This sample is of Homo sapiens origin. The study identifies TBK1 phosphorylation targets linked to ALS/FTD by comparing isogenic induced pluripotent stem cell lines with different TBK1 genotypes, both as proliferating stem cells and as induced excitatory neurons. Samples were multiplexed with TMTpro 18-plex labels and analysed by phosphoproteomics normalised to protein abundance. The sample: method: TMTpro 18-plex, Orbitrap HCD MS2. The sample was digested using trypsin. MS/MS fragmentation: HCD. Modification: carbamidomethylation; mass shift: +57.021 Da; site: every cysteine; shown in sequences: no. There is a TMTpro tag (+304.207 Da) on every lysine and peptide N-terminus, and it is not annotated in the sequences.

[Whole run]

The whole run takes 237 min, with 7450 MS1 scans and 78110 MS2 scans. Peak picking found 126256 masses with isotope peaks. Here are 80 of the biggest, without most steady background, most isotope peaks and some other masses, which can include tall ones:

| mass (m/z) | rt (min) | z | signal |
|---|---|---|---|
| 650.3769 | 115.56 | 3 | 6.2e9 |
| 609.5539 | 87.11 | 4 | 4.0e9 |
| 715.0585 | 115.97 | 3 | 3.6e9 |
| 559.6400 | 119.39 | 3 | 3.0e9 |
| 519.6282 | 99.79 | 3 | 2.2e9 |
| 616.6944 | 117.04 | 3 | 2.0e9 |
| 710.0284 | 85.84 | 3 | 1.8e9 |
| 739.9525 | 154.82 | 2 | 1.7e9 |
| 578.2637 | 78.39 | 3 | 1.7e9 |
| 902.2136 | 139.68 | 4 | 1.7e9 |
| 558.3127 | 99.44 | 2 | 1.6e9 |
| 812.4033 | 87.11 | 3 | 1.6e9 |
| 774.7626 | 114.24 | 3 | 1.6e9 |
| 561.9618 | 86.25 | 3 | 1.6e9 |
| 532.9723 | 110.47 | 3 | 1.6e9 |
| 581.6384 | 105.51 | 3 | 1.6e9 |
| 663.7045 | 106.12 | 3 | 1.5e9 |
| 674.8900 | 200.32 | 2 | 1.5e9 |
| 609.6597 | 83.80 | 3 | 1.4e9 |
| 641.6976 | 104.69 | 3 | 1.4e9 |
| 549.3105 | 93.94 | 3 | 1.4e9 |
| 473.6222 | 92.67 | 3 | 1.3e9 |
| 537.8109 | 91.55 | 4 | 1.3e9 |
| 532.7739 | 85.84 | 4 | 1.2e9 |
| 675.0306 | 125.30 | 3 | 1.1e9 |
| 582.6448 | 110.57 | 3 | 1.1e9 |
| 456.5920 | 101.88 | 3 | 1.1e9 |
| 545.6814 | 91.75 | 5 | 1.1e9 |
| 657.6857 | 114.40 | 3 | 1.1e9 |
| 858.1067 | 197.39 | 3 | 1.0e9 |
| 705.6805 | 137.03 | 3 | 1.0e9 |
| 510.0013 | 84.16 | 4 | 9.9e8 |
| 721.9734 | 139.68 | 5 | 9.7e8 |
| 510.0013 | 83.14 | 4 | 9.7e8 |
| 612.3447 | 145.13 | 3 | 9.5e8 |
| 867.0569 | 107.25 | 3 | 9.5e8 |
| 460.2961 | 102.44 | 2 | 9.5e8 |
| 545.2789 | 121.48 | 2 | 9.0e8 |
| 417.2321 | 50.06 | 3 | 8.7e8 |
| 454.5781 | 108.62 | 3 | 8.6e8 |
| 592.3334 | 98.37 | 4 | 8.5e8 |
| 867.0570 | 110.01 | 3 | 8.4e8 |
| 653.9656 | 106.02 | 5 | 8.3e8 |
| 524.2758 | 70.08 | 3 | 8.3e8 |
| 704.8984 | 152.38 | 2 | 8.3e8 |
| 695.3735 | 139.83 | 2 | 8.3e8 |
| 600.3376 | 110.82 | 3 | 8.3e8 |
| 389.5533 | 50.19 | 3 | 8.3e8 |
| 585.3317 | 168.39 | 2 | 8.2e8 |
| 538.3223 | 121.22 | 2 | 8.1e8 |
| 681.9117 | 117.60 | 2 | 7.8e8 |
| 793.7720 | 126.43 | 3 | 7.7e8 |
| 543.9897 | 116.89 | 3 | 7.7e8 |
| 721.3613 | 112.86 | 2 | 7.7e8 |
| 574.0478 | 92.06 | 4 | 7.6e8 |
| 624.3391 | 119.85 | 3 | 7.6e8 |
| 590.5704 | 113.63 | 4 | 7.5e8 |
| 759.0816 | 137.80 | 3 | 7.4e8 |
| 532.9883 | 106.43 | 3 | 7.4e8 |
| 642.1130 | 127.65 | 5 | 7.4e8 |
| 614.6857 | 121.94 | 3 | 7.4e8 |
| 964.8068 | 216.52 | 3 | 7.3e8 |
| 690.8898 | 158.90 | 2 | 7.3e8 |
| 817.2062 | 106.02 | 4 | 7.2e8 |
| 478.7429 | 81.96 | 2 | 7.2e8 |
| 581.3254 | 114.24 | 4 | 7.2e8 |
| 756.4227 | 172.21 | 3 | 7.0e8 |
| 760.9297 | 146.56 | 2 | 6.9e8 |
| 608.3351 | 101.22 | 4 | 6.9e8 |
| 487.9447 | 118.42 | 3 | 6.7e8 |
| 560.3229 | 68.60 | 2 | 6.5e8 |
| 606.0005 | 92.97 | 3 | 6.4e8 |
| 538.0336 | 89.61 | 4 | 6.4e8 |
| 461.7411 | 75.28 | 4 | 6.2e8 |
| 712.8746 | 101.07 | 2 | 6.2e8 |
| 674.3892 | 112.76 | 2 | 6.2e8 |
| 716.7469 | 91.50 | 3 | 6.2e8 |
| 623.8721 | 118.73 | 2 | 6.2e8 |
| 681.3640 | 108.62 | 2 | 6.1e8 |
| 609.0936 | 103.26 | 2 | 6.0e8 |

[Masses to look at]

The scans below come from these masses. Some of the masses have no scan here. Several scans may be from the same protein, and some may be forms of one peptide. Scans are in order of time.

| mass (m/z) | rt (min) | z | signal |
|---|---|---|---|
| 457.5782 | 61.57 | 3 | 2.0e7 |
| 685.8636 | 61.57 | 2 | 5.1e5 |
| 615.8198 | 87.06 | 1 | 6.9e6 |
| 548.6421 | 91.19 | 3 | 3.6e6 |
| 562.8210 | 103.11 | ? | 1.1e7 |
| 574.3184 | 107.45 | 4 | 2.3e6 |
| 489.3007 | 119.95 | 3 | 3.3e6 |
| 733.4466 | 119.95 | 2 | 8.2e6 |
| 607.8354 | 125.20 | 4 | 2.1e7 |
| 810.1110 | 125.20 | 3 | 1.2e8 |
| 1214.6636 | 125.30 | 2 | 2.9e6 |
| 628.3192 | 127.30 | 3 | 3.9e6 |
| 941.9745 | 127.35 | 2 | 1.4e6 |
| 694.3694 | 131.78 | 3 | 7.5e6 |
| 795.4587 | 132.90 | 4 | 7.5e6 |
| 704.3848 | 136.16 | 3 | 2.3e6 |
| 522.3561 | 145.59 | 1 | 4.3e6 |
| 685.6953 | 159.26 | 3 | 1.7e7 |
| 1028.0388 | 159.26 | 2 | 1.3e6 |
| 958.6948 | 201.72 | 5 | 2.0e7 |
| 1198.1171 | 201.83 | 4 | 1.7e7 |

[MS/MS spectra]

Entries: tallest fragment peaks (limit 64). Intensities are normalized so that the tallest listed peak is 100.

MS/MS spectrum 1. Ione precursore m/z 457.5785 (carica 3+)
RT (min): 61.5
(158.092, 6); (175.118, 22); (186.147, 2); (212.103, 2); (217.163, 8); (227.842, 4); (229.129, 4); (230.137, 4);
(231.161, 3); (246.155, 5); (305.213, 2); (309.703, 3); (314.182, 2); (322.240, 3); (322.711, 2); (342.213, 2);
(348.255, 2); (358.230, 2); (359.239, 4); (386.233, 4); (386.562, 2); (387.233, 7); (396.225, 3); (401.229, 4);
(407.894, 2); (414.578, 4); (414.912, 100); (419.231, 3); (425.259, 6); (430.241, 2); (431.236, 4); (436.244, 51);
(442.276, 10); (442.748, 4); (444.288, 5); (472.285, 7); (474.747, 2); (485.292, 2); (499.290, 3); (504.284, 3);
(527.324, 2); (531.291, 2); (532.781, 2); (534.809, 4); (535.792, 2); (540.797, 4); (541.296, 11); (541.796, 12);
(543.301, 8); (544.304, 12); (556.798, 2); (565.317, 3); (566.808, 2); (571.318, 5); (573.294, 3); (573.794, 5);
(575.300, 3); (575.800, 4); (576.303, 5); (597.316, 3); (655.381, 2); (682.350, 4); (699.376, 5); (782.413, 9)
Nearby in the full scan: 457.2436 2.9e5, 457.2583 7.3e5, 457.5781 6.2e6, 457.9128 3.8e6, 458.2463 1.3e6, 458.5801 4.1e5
Possible sequences:
  RM[Oxidation]QEM[Oxidation]IAR (90%)
From: Septin-2 (SEPTIN2, Q15019)
Fragment assignments: 158.092: y1-17, 175.118: y1, 229.129: y2-17, 231.161: b1^2, 246.155: y2, 305.213: intact tag, 342.213: y3-17, 359.239: y3, 436.244: prec-64^3, 442.276: y4-64, 571.318: y5-64, 699.376: y6-64

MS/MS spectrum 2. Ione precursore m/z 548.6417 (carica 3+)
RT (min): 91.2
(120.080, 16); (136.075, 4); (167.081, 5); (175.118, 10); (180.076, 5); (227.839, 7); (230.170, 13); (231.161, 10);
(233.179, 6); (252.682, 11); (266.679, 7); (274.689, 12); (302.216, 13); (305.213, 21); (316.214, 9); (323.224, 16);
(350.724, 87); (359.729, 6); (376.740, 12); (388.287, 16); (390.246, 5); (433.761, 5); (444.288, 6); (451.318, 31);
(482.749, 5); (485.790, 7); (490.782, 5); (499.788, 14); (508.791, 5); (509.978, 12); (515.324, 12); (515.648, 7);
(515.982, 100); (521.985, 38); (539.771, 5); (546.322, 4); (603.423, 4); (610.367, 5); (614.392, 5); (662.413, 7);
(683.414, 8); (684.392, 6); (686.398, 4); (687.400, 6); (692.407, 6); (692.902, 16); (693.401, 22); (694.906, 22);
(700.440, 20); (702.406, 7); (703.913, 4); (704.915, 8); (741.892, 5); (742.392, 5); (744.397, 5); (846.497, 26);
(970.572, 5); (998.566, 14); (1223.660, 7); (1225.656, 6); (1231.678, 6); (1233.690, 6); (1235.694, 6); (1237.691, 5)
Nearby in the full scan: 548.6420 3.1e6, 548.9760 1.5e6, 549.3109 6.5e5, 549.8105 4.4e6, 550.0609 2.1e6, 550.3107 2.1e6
Possible sequences:
  RAVS[Phospho]PSNPK (99%)
From: Ensconsin (MAP7, Q14244)
Fragment assignments: 231.161: b1^2, 266.679: b2^2, 274.689: y2^2, 305.213: intact tag, 316.214: b3^2, 350.724: b4-98^2, 451.318: y1, 482.749: b6-18^2, 499.788: b7-98^2, 515.324: b2-17, 515.982: prec-98^3, 539.771: b7-18^2, 603.423: a3, 614.392: b3-17, 662.413: y3, 700.440: b4-98, 846.497: y5, 998.566: b7-98

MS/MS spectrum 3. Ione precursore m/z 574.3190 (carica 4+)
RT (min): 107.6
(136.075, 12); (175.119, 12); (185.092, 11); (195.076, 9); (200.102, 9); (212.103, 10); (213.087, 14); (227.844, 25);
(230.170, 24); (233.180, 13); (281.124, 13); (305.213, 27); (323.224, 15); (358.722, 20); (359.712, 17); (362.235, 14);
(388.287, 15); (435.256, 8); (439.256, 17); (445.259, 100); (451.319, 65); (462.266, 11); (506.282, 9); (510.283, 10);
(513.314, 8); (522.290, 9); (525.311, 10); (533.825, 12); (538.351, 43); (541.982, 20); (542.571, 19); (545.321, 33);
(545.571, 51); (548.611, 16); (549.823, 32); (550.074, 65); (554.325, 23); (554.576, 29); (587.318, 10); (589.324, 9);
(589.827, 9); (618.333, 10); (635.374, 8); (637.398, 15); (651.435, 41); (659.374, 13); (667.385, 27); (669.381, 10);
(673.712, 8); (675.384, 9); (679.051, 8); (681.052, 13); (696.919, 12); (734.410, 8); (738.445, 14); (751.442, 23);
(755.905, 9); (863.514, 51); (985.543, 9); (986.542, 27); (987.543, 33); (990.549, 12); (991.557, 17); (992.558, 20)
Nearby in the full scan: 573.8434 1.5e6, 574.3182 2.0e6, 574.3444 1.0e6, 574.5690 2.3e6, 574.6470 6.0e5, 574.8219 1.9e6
Possible sequences:
  GPTRPPRPST[Phospho]PDLSK (60%)
  GPTRPPRPS[Phospho]TPDLSK (40%)
The peaks do not settle the modification site.
From: WD repeat-containing protein 7 (WDR7, Q9Y4E6)
Fragment assignments (first sequence): 305.213: intact tag, 358.722: b4^2, 362.235: b1, 451.319: y1, 525.311: b7-17^2, 533.825: b7^2, 538.351: y2, 548.611: b12^3, 549.823: prec-98^4, 550.074: prec-98^4 13C, 651.435: y3, 667.385: b10-98^2, 863.514: y5

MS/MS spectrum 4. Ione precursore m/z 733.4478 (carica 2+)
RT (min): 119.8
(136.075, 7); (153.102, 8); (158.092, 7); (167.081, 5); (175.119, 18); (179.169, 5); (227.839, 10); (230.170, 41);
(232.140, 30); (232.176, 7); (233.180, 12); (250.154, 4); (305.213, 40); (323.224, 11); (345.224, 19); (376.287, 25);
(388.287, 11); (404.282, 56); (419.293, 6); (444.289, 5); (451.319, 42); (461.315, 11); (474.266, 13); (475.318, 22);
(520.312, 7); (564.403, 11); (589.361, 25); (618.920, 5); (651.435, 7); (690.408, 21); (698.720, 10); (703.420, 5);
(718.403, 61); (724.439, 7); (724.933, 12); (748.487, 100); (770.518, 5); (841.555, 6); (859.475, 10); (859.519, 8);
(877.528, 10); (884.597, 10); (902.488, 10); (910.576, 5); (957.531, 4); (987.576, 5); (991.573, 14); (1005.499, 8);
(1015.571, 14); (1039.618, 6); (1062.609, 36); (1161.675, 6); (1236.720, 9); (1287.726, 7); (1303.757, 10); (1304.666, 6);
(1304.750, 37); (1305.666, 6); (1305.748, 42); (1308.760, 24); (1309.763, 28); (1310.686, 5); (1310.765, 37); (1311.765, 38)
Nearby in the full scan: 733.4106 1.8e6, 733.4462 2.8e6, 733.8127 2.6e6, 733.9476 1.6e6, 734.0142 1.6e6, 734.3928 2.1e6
Possible sequences:
  VANEPSLK (99%)
From: Ensconsin (MAP7, Q14244)
Fragment assignments: 305.213: intact tag, 376.287: a1, 404.282: b1, 451.319: y1, 475.318: b2, 564.403: y2, 589.361: b3, 651.435: y3, 690.408: a4, 718.403: b4, 724.439: prec-18^2, 724.933: prec-17^2, 748.487: y4, 859.519: y5-18, 877.528: y5, 902.488: b6, 987.576: a7, 991.573: y6, 1015.571: b7, 1062.609: y7

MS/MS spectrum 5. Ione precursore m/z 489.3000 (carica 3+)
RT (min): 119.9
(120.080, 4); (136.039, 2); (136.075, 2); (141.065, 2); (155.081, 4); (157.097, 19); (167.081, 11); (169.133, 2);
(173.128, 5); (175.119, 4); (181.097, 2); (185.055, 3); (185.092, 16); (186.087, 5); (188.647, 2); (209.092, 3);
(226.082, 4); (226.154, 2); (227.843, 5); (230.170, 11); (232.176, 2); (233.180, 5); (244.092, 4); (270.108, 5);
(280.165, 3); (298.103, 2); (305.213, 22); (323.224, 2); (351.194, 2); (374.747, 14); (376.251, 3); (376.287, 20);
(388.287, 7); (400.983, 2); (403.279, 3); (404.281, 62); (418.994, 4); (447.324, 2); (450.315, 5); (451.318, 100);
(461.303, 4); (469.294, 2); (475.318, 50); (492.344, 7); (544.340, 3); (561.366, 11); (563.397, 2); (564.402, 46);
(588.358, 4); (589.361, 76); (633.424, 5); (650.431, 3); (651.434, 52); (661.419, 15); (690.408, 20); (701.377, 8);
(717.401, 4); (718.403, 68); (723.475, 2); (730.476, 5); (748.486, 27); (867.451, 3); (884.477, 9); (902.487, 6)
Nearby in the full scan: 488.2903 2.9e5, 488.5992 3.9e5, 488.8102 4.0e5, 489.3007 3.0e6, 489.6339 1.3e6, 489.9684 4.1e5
Same neutral mass as scan 4, in a different charge state and at about the same time. The peaks in common include scan 4's b2, b3, b4, b6, y1, y2, y3 and y4.
Possible sequences:
  VANEPSLK (99%)
From: Ensconsin (MAP7, Q14244)
Fragment assignments: 157.097: internal-PS-28, 167.081: internal-PS-18, 185.092: internal-PS, 186.087: internal-AN, 226.082: internal-NE-18, 244.092: internal-NE, 305.213: intact tag, 374.747: y4^2, 376.287: a1, 404.281: b1, 447.324: a2, 451.318: y1, 475.318: b2, 561.366: a3, 564.402: y2, 589.361: b3, 633.424: y3-18, 651.434: y3, 690.408: a4, 701.377: b4-17, 718.403: b4, 730.476: y4-18, 748.486: y4, 884.477: b6-18, 902.487: b6

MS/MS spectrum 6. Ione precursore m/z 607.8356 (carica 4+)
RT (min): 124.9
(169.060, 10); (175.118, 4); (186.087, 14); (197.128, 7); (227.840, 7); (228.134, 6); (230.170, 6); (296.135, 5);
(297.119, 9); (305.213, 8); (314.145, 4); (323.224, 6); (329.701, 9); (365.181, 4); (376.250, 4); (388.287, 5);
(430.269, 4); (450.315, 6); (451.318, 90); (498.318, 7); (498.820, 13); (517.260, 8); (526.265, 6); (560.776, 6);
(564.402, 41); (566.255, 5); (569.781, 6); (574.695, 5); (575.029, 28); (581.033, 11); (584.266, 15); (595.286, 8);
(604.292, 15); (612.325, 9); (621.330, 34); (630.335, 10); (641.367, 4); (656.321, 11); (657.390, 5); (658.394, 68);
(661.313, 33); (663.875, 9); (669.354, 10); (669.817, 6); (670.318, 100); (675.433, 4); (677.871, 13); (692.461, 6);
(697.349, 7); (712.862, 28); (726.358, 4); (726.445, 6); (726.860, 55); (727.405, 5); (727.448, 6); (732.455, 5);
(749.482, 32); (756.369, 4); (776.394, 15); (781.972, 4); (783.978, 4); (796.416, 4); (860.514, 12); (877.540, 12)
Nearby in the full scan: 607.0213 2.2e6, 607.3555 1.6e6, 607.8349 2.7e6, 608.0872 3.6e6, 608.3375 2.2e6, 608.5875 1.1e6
Possible sequences:
  ARGS[Phospho]PPTSSNIVQGQIK (99%)
From: WD repeat-containing protein 7 (WDR7, Q9Y4E6)
Fragment assignments: 186.087: internal-QG, 228.134: internal-NI, 305.213: intact tag, 314.145: internal-QGQ, 329.701: b4-98^2, 376.250: b1, 451.318: y1, 517.260: b7-18^2, 526.265: b7^2, 560.776: b8-18^2, 564.402: y2, 569.781: b8^2, 584.266: internal-PPTSSN, 604.292: b9-18^2, 621.330: b10-98^2, 658.394: b4-98, 661.313: b10-18^2, 670.318: b10^2, 675.433: y3-17, 677.871: b11-98^2, 692.461: y3, 726.860: b11^2, 727.405: b12-98^2, 732.455: y4-17, 749.482: y4, 756.369: b4, 776.394: b12^2, 860.514: y5-17, 877.540: y5

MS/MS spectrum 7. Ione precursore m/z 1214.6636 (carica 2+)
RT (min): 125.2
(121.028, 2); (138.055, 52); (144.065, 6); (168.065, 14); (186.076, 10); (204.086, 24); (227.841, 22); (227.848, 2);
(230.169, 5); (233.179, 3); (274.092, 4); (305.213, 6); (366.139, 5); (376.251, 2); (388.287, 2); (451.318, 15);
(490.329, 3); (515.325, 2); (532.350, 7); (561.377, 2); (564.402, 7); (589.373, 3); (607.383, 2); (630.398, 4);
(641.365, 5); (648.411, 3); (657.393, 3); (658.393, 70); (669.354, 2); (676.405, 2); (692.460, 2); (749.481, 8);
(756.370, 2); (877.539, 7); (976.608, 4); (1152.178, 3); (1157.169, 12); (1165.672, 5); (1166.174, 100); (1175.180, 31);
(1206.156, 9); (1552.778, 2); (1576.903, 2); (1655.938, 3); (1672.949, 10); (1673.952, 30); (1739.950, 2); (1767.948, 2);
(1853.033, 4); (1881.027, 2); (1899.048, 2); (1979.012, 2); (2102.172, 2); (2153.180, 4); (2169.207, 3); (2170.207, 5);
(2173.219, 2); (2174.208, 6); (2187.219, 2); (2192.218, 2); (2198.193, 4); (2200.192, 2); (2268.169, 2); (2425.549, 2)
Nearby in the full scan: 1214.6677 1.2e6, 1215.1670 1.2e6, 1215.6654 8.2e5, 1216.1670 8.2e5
The same neutral mass as scan 6, at another charge and at about the same time. The peaks in common include scan 6's b1, b4, y1, y2, y3, y4 and y5.
Possible sequences:
  ARGS[Phospho]PPTSSNIVQGQIK (98%)
From: WD repeat-containing protein 7 (WDR7, Q9Y4E6)
Fragment assignments: 305.213: intact tag, 376.251: b1, 451.318: y1, 515.325: b2-17, 532.350: b2, 561.377: a3, 564.402: y2, 589.373: b3, 658.393: b4-98, 692.460: y3, 749.481: y4, 756.370: b4, 877.539: y5, 976.608: y6, 1165.672: prec-98^2, 1206.156: prec-17^2, 1655.938: y13-17, 1672.949: y13

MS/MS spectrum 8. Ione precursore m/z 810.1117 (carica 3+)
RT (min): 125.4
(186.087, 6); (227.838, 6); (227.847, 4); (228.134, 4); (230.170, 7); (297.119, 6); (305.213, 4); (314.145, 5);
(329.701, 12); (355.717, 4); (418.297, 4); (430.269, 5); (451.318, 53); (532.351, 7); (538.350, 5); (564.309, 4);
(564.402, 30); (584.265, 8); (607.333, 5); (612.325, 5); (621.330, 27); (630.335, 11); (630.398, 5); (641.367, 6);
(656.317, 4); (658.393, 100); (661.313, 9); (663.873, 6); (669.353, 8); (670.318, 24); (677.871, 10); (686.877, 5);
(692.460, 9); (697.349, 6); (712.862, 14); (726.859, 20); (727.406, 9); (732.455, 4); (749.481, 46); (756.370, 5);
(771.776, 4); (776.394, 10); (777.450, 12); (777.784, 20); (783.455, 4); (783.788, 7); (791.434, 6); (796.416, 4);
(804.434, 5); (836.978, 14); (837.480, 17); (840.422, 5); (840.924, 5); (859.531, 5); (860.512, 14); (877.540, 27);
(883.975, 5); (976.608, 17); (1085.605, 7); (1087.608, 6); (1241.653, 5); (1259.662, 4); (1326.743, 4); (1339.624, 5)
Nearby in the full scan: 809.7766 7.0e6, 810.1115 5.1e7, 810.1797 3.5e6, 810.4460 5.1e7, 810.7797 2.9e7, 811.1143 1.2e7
Same neutral mass as scan 6, in a different charge state and at about the same time. The peaks in common include scan 6's b10^2, b11^2, b12^2, y1, y2, y3, y4 and y5.
Possible sequences:
  ARGS[Phospho]PPTSSNIVQGQIK (99%)
From: WD repeat-containing protein 7 (WDR7, Q9Y4E6)
Fragment assignments: 186.087: internal-QG, 228.134: internal-NI, 305.213: intact tag, 314.145: internal-QGQ, 329.701: b4-98^2, 451.318: y1, 532.351: b2, 564.309: b9-98^2, 564.402: y2, 584.265: internal-PPTSSN, 621.330: b10-98^2, 658.393: b4-98, 661.313: b10-18^2, 670.318: b10^2, 677.871: b11-98^2, 692.460: y3, 726.859: b11^2, 727.406: b12-98^2, 732.455: y4-17, 749.481: y4, 756.370: b4, 776.394: b12^2, 777.450: prec-98^3, 777.784: prec-98^3 13C, 791.434: b13-98^2, 804.434: prec-17^3, 836.978: y13^2, 837.480: y13^2 13C, 840.422: b13^2, 840.924: b13^2 13C, 860.512: y5-17, 877.540: y5, 883.975: b15-98^2, 976.608: y6, 1241.653: b10-98, 1339.624: b10

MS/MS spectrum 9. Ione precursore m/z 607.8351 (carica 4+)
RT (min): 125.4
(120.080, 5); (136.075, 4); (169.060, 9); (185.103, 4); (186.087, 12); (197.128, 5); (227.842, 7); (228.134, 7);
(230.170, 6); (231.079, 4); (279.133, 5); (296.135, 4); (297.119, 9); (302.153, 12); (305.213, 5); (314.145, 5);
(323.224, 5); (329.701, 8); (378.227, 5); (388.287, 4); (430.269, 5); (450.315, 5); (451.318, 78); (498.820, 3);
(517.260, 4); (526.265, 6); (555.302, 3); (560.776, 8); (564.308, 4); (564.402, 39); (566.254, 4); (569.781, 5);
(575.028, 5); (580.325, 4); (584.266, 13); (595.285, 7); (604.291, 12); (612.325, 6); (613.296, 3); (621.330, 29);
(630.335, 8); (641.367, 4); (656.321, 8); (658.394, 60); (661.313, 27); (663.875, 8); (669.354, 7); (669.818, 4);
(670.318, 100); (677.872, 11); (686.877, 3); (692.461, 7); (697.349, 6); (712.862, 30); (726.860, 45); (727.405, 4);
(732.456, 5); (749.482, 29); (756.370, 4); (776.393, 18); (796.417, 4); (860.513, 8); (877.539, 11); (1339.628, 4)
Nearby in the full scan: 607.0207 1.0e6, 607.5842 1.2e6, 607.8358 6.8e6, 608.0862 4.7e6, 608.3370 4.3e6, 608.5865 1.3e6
Same neutral mass as scan 7, in a different charge state and at about the same time. The peaks in common include scan 7's b4, y1, y2, y3, y4 and y5.
Possible sequences:
  ARGS[Phospho]PPTSSNIVQGQIK (99%)
From: WD repeat-containing protein 7 (WDR7, Q9Y4E6)
Fragment assignments: 186.087: internal-QG, 228.134: internal-NI, 305.213: intact tag, 314.145: internal-QGQ, 329.701: b4-98^2, 378.227: b5-98^2, 451.318: y1, 517.260: b7-18^2, 526.265: b7^2, 560.776: b8-18^2, 564.308: b9-98^2, 564.402: y2, 569.781: b8^2, 584.266: internal-PPTSSN, 604.291: b9-18^2, 613.296: b9^2, 621.330: b10-98^2, 658.394: b4-98, 661.313: b10-18^2, 670.318: b10^2, 677.872: b11-98^2, 692.461: y3, 726.860: b11^2, 727.405: b12-98^2, 732.456: y4-17, 749.482: y4, 756.370: b4, 776.393: b12^2, 860.513: y5-17, 877.539: y5, 1339.628: b10

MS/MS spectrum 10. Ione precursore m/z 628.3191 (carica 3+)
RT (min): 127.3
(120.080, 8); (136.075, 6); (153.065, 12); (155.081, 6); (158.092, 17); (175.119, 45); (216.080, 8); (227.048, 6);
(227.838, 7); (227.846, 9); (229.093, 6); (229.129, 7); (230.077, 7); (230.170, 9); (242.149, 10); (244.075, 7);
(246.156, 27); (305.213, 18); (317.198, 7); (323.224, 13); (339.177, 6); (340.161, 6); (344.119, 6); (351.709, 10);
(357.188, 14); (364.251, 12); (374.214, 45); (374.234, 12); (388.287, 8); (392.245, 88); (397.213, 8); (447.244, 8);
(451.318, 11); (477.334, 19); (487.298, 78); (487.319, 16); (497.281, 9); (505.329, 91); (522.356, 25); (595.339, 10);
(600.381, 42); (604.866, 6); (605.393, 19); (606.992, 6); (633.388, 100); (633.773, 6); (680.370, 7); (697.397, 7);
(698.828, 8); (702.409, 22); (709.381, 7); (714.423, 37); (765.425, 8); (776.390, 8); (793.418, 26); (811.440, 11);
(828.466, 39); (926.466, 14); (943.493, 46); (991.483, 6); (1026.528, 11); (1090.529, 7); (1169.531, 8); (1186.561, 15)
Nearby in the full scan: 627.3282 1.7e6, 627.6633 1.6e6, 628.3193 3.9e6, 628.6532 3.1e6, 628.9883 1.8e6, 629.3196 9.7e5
Possible sequences:
  SLQCM[Oxidation]DNNLLQAR (99%)
From: Zinc finger protein 106 (ZNF106, Q9H2Y7)
Fragment assignments: 158.092: y1-17, 175.119: y1, 229.093: internal-NN, 229.129: y2-17, 230.077: internal-DN, 242.149: internal-LQ, 246.156: y2, 305.213: intact tag, 344.119: internal-DNN, 357.188: y3-17, 364.251: a1, 374.214: y3, 392.245: b1, 477.334: a2, 487.298: y4, 487.319: b2-18, 505.329: b2, 600.381: y5, 605.393: a3, 633.388: b3, 697.397: y6-17, 714.423: y6, 765.425: a4, 776.390: b4-17, 793.418: b4, 811.440: y7-17, 828.466: y7, 926.466: y8-17, 943.493: y8, 991.483: b6-64, 1026.528: y9-64, 1090.529: y9, 1169.531: b7, 1186.561: y10-64

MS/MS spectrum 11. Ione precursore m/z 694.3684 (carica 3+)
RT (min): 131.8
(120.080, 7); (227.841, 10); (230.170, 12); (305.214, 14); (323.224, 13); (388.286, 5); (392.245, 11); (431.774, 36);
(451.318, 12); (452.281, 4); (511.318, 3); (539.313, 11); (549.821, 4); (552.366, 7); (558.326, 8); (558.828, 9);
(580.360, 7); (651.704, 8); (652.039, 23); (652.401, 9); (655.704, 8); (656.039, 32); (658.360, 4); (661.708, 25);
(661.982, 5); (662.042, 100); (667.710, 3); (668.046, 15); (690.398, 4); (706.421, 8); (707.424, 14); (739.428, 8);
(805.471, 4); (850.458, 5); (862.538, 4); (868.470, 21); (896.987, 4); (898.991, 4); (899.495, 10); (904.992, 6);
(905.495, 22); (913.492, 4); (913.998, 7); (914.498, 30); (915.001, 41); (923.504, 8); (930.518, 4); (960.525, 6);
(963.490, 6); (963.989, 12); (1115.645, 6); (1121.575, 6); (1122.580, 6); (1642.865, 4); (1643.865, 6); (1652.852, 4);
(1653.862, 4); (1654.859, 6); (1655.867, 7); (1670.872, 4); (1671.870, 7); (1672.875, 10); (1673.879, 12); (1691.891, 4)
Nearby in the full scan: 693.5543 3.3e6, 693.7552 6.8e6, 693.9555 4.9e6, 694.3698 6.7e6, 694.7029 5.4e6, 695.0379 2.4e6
Possible sequences:
  SFLSEPSS[Phospho]PGRTK (80%)
  SFLSEPS[Phospho]SPGRTK (15%)
The peaks do not settle the modification site.
From: Protein virilizer homolog (VIRMA, Q69YN4)
Fragment assignments (first sequence): 120.080: Imm-F, 305.214: intact tag, 392.245: b1, 431.774: y5^2, 451.318: y1, 511.318: a2, 539.313: b2, 552.366: y2, 558.326: y8-98^2, 558.828: y8-98^2 13C, 652.401: b3, 661.708: prec-98^3, 739.428: b4, 850.458: b5-18, 862.538: y5, 868.470: b5, 1115.645: y8-98, 1121.575: b8-98, 1122.580: b8-98 13C

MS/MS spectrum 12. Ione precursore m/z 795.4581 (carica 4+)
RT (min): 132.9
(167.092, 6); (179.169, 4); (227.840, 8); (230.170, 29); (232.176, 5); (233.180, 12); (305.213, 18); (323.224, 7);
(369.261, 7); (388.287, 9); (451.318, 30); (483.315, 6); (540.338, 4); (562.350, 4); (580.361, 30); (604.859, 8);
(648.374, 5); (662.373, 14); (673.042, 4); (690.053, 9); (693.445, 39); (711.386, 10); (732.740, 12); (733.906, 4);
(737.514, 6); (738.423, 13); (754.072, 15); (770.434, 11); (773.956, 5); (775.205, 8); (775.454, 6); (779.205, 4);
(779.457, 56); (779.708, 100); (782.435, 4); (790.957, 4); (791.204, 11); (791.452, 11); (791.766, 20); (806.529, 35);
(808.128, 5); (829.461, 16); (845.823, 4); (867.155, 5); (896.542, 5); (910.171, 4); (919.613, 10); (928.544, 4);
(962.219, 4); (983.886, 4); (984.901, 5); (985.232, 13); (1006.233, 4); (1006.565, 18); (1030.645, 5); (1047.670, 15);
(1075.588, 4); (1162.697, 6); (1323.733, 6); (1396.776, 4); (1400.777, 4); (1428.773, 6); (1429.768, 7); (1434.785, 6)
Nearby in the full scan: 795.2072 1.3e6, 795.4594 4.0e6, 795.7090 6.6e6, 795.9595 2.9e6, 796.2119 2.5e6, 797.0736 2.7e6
Possible sequences:
  KVENEDM[Oxidation]NKDQILLEK (99%)
From: Septin-2 (SEPTIN2, Q15019)
Fragment assignments: 305.213: intact tag, 369.261: b1^2, 451.318: y1, 483.315: b3^2, 540.338: b4^2, 562.350: y2-18, 580.361: y2, 604.859: b5^2, 662.373: b6^2, 673.042: b9^3, 693.445: y3, 711.386: b10^3, 737.514: b1, 754.072: b11^3, 779.457: prec-64^4, 779.708: prec-64^4 13C, 790.957: prec-18^4, 791.204: prec-17^4, 791.452: prec-17^4 13C, 791.766: b12^3, 806.529: y4, 829.461: b13^3, 867.155: b14^3, 896.542: y10-64^2, 910.171: b15^3, 919.613: y5, 928.544: y10^2, 1030.645: y6-17, 1047.670: y6, 1162.697: y7, 1323.733: b6

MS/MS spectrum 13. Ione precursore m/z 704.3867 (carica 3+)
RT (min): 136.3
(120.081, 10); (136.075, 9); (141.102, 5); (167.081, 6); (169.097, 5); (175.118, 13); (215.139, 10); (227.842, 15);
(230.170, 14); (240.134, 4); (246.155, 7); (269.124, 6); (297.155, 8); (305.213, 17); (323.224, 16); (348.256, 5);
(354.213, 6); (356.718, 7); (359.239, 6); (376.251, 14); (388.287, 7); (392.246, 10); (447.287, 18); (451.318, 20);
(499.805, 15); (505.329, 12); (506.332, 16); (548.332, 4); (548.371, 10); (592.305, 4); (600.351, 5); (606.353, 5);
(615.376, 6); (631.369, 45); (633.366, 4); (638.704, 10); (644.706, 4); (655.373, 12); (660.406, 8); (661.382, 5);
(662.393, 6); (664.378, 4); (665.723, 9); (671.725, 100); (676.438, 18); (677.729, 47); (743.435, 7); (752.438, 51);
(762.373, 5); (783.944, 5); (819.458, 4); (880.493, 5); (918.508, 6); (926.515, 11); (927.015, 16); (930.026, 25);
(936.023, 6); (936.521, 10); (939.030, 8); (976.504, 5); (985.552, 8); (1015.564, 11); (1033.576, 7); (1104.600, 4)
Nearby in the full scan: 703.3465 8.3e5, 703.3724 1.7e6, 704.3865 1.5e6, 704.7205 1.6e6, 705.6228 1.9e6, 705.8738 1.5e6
Possible sequences:
  AAPAQVRPPS[Phospho]PGNIRPV (99%)
From: Ensconsin (MAP7, Q14244)
Fragment assignments: 215.139: y2, 240.134: internal-APA, 269.124: internal-PGN, 297.155: internal-PAQ, 305.213: intact tag, 348.256: a1, 354.213: y3-17, 376.251: b1, 447.287: b2, 499.805: b7^2, 548.332: b8^2, 615.376: b4, 631.369: b10-98^2, 671.725: prec-98^3, 743.435: b5, 752.438: y7, 783.944: y15-98^2, 819.458: y16-98^2, 918.508: y9-98, 1015.564: y10-98

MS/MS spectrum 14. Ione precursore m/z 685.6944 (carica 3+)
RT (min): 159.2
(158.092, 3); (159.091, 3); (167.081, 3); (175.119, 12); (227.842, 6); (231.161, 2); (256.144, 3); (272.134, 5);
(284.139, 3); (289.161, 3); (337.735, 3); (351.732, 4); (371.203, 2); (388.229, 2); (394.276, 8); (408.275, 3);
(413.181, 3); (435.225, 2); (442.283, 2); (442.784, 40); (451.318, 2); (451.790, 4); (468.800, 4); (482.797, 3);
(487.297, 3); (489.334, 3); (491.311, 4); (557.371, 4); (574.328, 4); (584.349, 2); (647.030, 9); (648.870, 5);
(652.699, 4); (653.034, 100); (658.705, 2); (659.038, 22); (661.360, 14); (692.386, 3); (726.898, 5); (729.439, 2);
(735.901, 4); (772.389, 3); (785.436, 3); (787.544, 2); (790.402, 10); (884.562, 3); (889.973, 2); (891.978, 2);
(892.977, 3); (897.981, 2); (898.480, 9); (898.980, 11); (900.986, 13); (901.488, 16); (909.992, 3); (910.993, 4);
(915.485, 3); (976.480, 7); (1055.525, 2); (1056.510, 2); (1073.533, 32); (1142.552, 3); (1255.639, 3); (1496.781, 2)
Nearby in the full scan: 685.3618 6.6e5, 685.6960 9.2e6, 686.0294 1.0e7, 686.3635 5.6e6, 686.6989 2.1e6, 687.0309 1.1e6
Possible sequences:
  RLQLS[Phospho]PWESSVVNR (99%)
From: Ensconsin (MAP7, Q14244)
Fragment assignments: 158.092: y1-17, 159.091: Imm-W, 175.119: y1, 231.161: b1^2, 256.144: internal-PW-28, 272.134: y2-17, 284.139: internal-PW, 289.161: y2, 351.732: b3^2, 371.203: y3-17, 388.229: y3, 408.275: b4^2, 413.181: internal-PWE, 442.784: b5-98^2, 487.297: y4, 491.311: b6-98^2, 557.371: b2-17, 574.328: y5, 584.349: b7-98^2, 648.870: b8-98^2, 653.034: prec-98^3, 661.360: y6, 692.386: b9-98^2, 735.901: b10-98^2, 772.389: y7-18, 785.436: b11-98^2, 790.402: y7, 884.562: b5-98, 976.480: y8, 1055.525: y9-18, 1056.510: y9-17, 1073.533: y9, 1142.552: y10-98, 1255.639: y11-98, 1496.781: y13-98

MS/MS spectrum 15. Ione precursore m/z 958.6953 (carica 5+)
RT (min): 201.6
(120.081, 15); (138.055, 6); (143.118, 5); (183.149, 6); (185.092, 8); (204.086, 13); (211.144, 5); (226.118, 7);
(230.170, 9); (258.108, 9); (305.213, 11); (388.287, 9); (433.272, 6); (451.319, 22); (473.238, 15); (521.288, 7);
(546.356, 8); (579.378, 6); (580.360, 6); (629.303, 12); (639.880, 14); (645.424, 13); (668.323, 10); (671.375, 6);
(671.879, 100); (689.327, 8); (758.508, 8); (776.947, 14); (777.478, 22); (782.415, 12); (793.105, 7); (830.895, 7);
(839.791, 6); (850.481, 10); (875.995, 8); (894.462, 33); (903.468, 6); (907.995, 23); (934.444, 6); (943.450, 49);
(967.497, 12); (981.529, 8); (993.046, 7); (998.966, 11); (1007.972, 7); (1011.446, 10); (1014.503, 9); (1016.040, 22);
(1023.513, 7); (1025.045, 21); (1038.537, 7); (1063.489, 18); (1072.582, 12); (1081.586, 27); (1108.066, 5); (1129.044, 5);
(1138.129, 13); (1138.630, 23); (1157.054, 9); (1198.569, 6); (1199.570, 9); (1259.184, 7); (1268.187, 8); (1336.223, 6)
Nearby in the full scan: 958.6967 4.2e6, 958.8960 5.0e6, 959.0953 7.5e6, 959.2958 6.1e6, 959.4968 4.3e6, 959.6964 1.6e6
Possible sequences:
  SEM[Oxidation]IEKPLFDFSLITTGIQEPQTDETRNS[Phospho]PTQK (80%)
  SEM[Oxidation]IEKPLFDFSLITTGIQEPQT[Phospho]DETRNSPTQK (10%)
  SEM[Oxidation]IEKPLFDFSLITTGIQEPQTDET[Phospho]RNSPTQK (5%)
The peaks do not settle the modification site.
From: Zinc finger protein 106 (ZNF106, Q9H2Y7)
Fragment assignments (first sequence): 120.081: Imm-F, 183.149: internal-PL-28, 211.144: internal-PL, 226.118: internal-PQ, 258.108: internal-QE, 305.213: intact tag, 451.319: y1, 473.238: internal-PLFD, 521.288: b2, 579.378: y2, 629.303: y13^3, 668.323: b3, 671.879: b6^2, 776.947: b8^2, 777.478: y4, 830.895: y11^2, 850.481: b9^2, 894.462: y13-98^2, 907.995: b10^2, 934.444: y13-18^2, 943.450: y13^2, 981.529: b11^2, 998.966: y14-18^2, 1007.972: y14^2, 1016.040: b12-18^2, 1025.045: b12^2, 1063.489: y15-17^2, 1072.582: b13-18^2, 1081.586: b13^2, 1108.066: y17-98^2, 1138.129: b14^2, 1138.630: b14^2 13C, 1157.054: y17^2, 1198.569: y18-18^2, 1259.184: b17-17^2

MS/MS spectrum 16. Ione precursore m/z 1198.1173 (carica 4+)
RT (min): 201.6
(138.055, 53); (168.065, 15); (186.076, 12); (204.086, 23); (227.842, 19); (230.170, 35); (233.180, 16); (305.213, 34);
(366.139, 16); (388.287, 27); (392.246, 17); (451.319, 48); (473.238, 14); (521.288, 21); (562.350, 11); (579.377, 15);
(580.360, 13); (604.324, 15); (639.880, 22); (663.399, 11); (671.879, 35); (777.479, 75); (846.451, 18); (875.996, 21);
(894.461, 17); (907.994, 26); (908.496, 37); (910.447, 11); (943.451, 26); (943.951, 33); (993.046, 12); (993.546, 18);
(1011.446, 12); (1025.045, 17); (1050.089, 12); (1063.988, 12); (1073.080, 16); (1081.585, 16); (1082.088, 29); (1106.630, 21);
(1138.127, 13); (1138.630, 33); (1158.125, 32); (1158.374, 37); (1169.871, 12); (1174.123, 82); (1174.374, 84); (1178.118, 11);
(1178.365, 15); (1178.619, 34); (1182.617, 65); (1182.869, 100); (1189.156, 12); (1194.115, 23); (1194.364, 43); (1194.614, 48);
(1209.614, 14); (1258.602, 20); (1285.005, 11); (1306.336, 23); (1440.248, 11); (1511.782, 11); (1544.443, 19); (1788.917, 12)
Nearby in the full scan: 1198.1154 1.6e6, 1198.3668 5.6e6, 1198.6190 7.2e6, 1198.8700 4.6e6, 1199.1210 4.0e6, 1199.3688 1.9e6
Possible sequences:
  SEM[Oxidation]IEKPLFDFSLITTGIQEPQTDETRNS[Phospho]PTQK (70%)
  SEM[Oxidation]IEKPLFDFSLITTGIQEPQT[Phospho]DETRNSPTQK (10%)
  SEM[Oxidation]IEKPLFDFSLITTGIQEPQTDET[Phospho]RNSPTQK (10%)
The peaks do not settle the modification site.
From: Zinc finger protein 106 (ZNF106, Q9H2Y7)
Fragment assignments (first sequence): 305.213: intact tag, 392.246: b1, 451.319: y1, 473.238: internal-PLFD, 521.288: b2, 562.350: y2-17, 579.377: y2, 604.324: b3-64, 663.399: y3-17, 671.879: b6^2, 777.479: y4, 846.451: b5-64, 894.461: y13-98^2, 907.994: b10^2, 908.496: b10^2 13C, 910.447: b5, 943.451: y13^2, 943.951: y13^2 13C, 1025.045: b12^2, 1073.080: b13-17^2, 1081.585: b13^2, 1082.088: b13^2 13C, 1138.127: b14^2, 1138.630: b14^2 13C

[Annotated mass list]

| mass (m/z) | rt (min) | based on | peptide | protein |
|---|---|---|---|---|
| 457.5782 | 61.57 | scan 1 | RM[Oxidation]QEM[Oxidation]IAR | SEPTIN2 |
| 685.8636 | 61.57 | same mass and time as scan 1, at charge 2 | RM[Oxidation]QEM[Oxidation]IAR | SEPTIN2 |
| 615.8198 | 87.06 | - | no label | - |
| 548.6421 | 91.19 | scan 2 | RAVS[Phospho]PSNPK | MAP7 |
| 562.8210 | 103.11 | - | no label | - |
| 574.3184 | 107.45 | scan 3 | GPTRPPRPST[Phospho]PDLSK (site uncertain) | WDR7 |
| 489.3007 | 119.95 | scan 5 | VANEPSLK | MAP7 |
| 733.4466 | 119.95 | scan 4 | VANEPSLK | MAP7 |
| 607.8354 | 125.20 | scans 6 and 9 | ARGS[Phospho]PPTSSNIVQGQIK | WDR7 |
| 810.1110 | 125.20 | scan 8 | ARGS[Phospho]PPTSSNIVQGQIK | WDR7 |
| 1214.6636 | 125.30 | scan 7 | ARGS[Phospho]PPTSSNIVQGQIK | WDR7 |
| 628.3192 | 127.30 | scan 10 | SLQCM[Oxidation]DNNLLQAR | ZNF106 |
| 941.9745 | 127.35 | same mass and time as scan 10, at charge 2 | SLQCM[Oxidation]DNNLLQAR | ZNF106 |
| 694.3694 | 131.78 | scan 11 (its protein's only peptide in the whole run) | SFLSEPSS[Phospho]PGRTK (site uncertain) | VIRMA (rests on one peptide) |
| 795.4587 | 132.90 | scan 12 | KVENEDM[Oxidation]NKDQILLEK | SEPTIN2 |
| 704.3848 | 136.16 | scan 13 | AAPAQVRPPS[Phospho]PGNIRPV | MAP7 |
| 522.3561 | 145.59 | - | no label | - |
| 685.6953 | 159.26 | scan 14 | RLQLS[Phospho]PWESSVVNR | MAP7 |
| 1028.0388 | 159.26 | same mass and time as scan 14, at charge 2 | RLQLS[Phospho]PWESSVVNR | MAP7 |
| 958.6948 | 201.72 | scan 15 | SEM[Oxidation]IEKPLFDFSLITTGIQEPQTDETRNS[Phospho]PTQK (site uncertain) | ZNF106 |
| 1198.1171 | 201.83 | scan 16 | SEM[Oxidation]IEKPLFDFSLITTGIQEPQTDETRNS[Phospho]PTQK (site uncertain) | ZNF106 |

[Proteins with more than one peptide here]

- Scans 1 and 12: 2 peptides of Septin-2 (SEPTIN2, Q15019). These scans cover residues 310-325 and 331-338 of its 361 residues.
- Scans 2, 4, 5, 13 and 14: 4 peptides of Ensconsin (MAP7, Q14244). These scans cover residues 215-228, 312-320, 356-372 and 392-399 of its 749 residues.
- Scans 3, 6, 7, 8 and 9: 2 peptides of WD repeat-containing protein 7 (WDR7, Q9Y4E6). These scans cover residues 917-948 of its 1490 residues.
- Scans 10, 15 and 16: 2 peptides of Zinc finger protein 106 (ZNF106, Q9H2Y7). These scans cover residues 372-404 and 1066-1078 of its 1883 residues.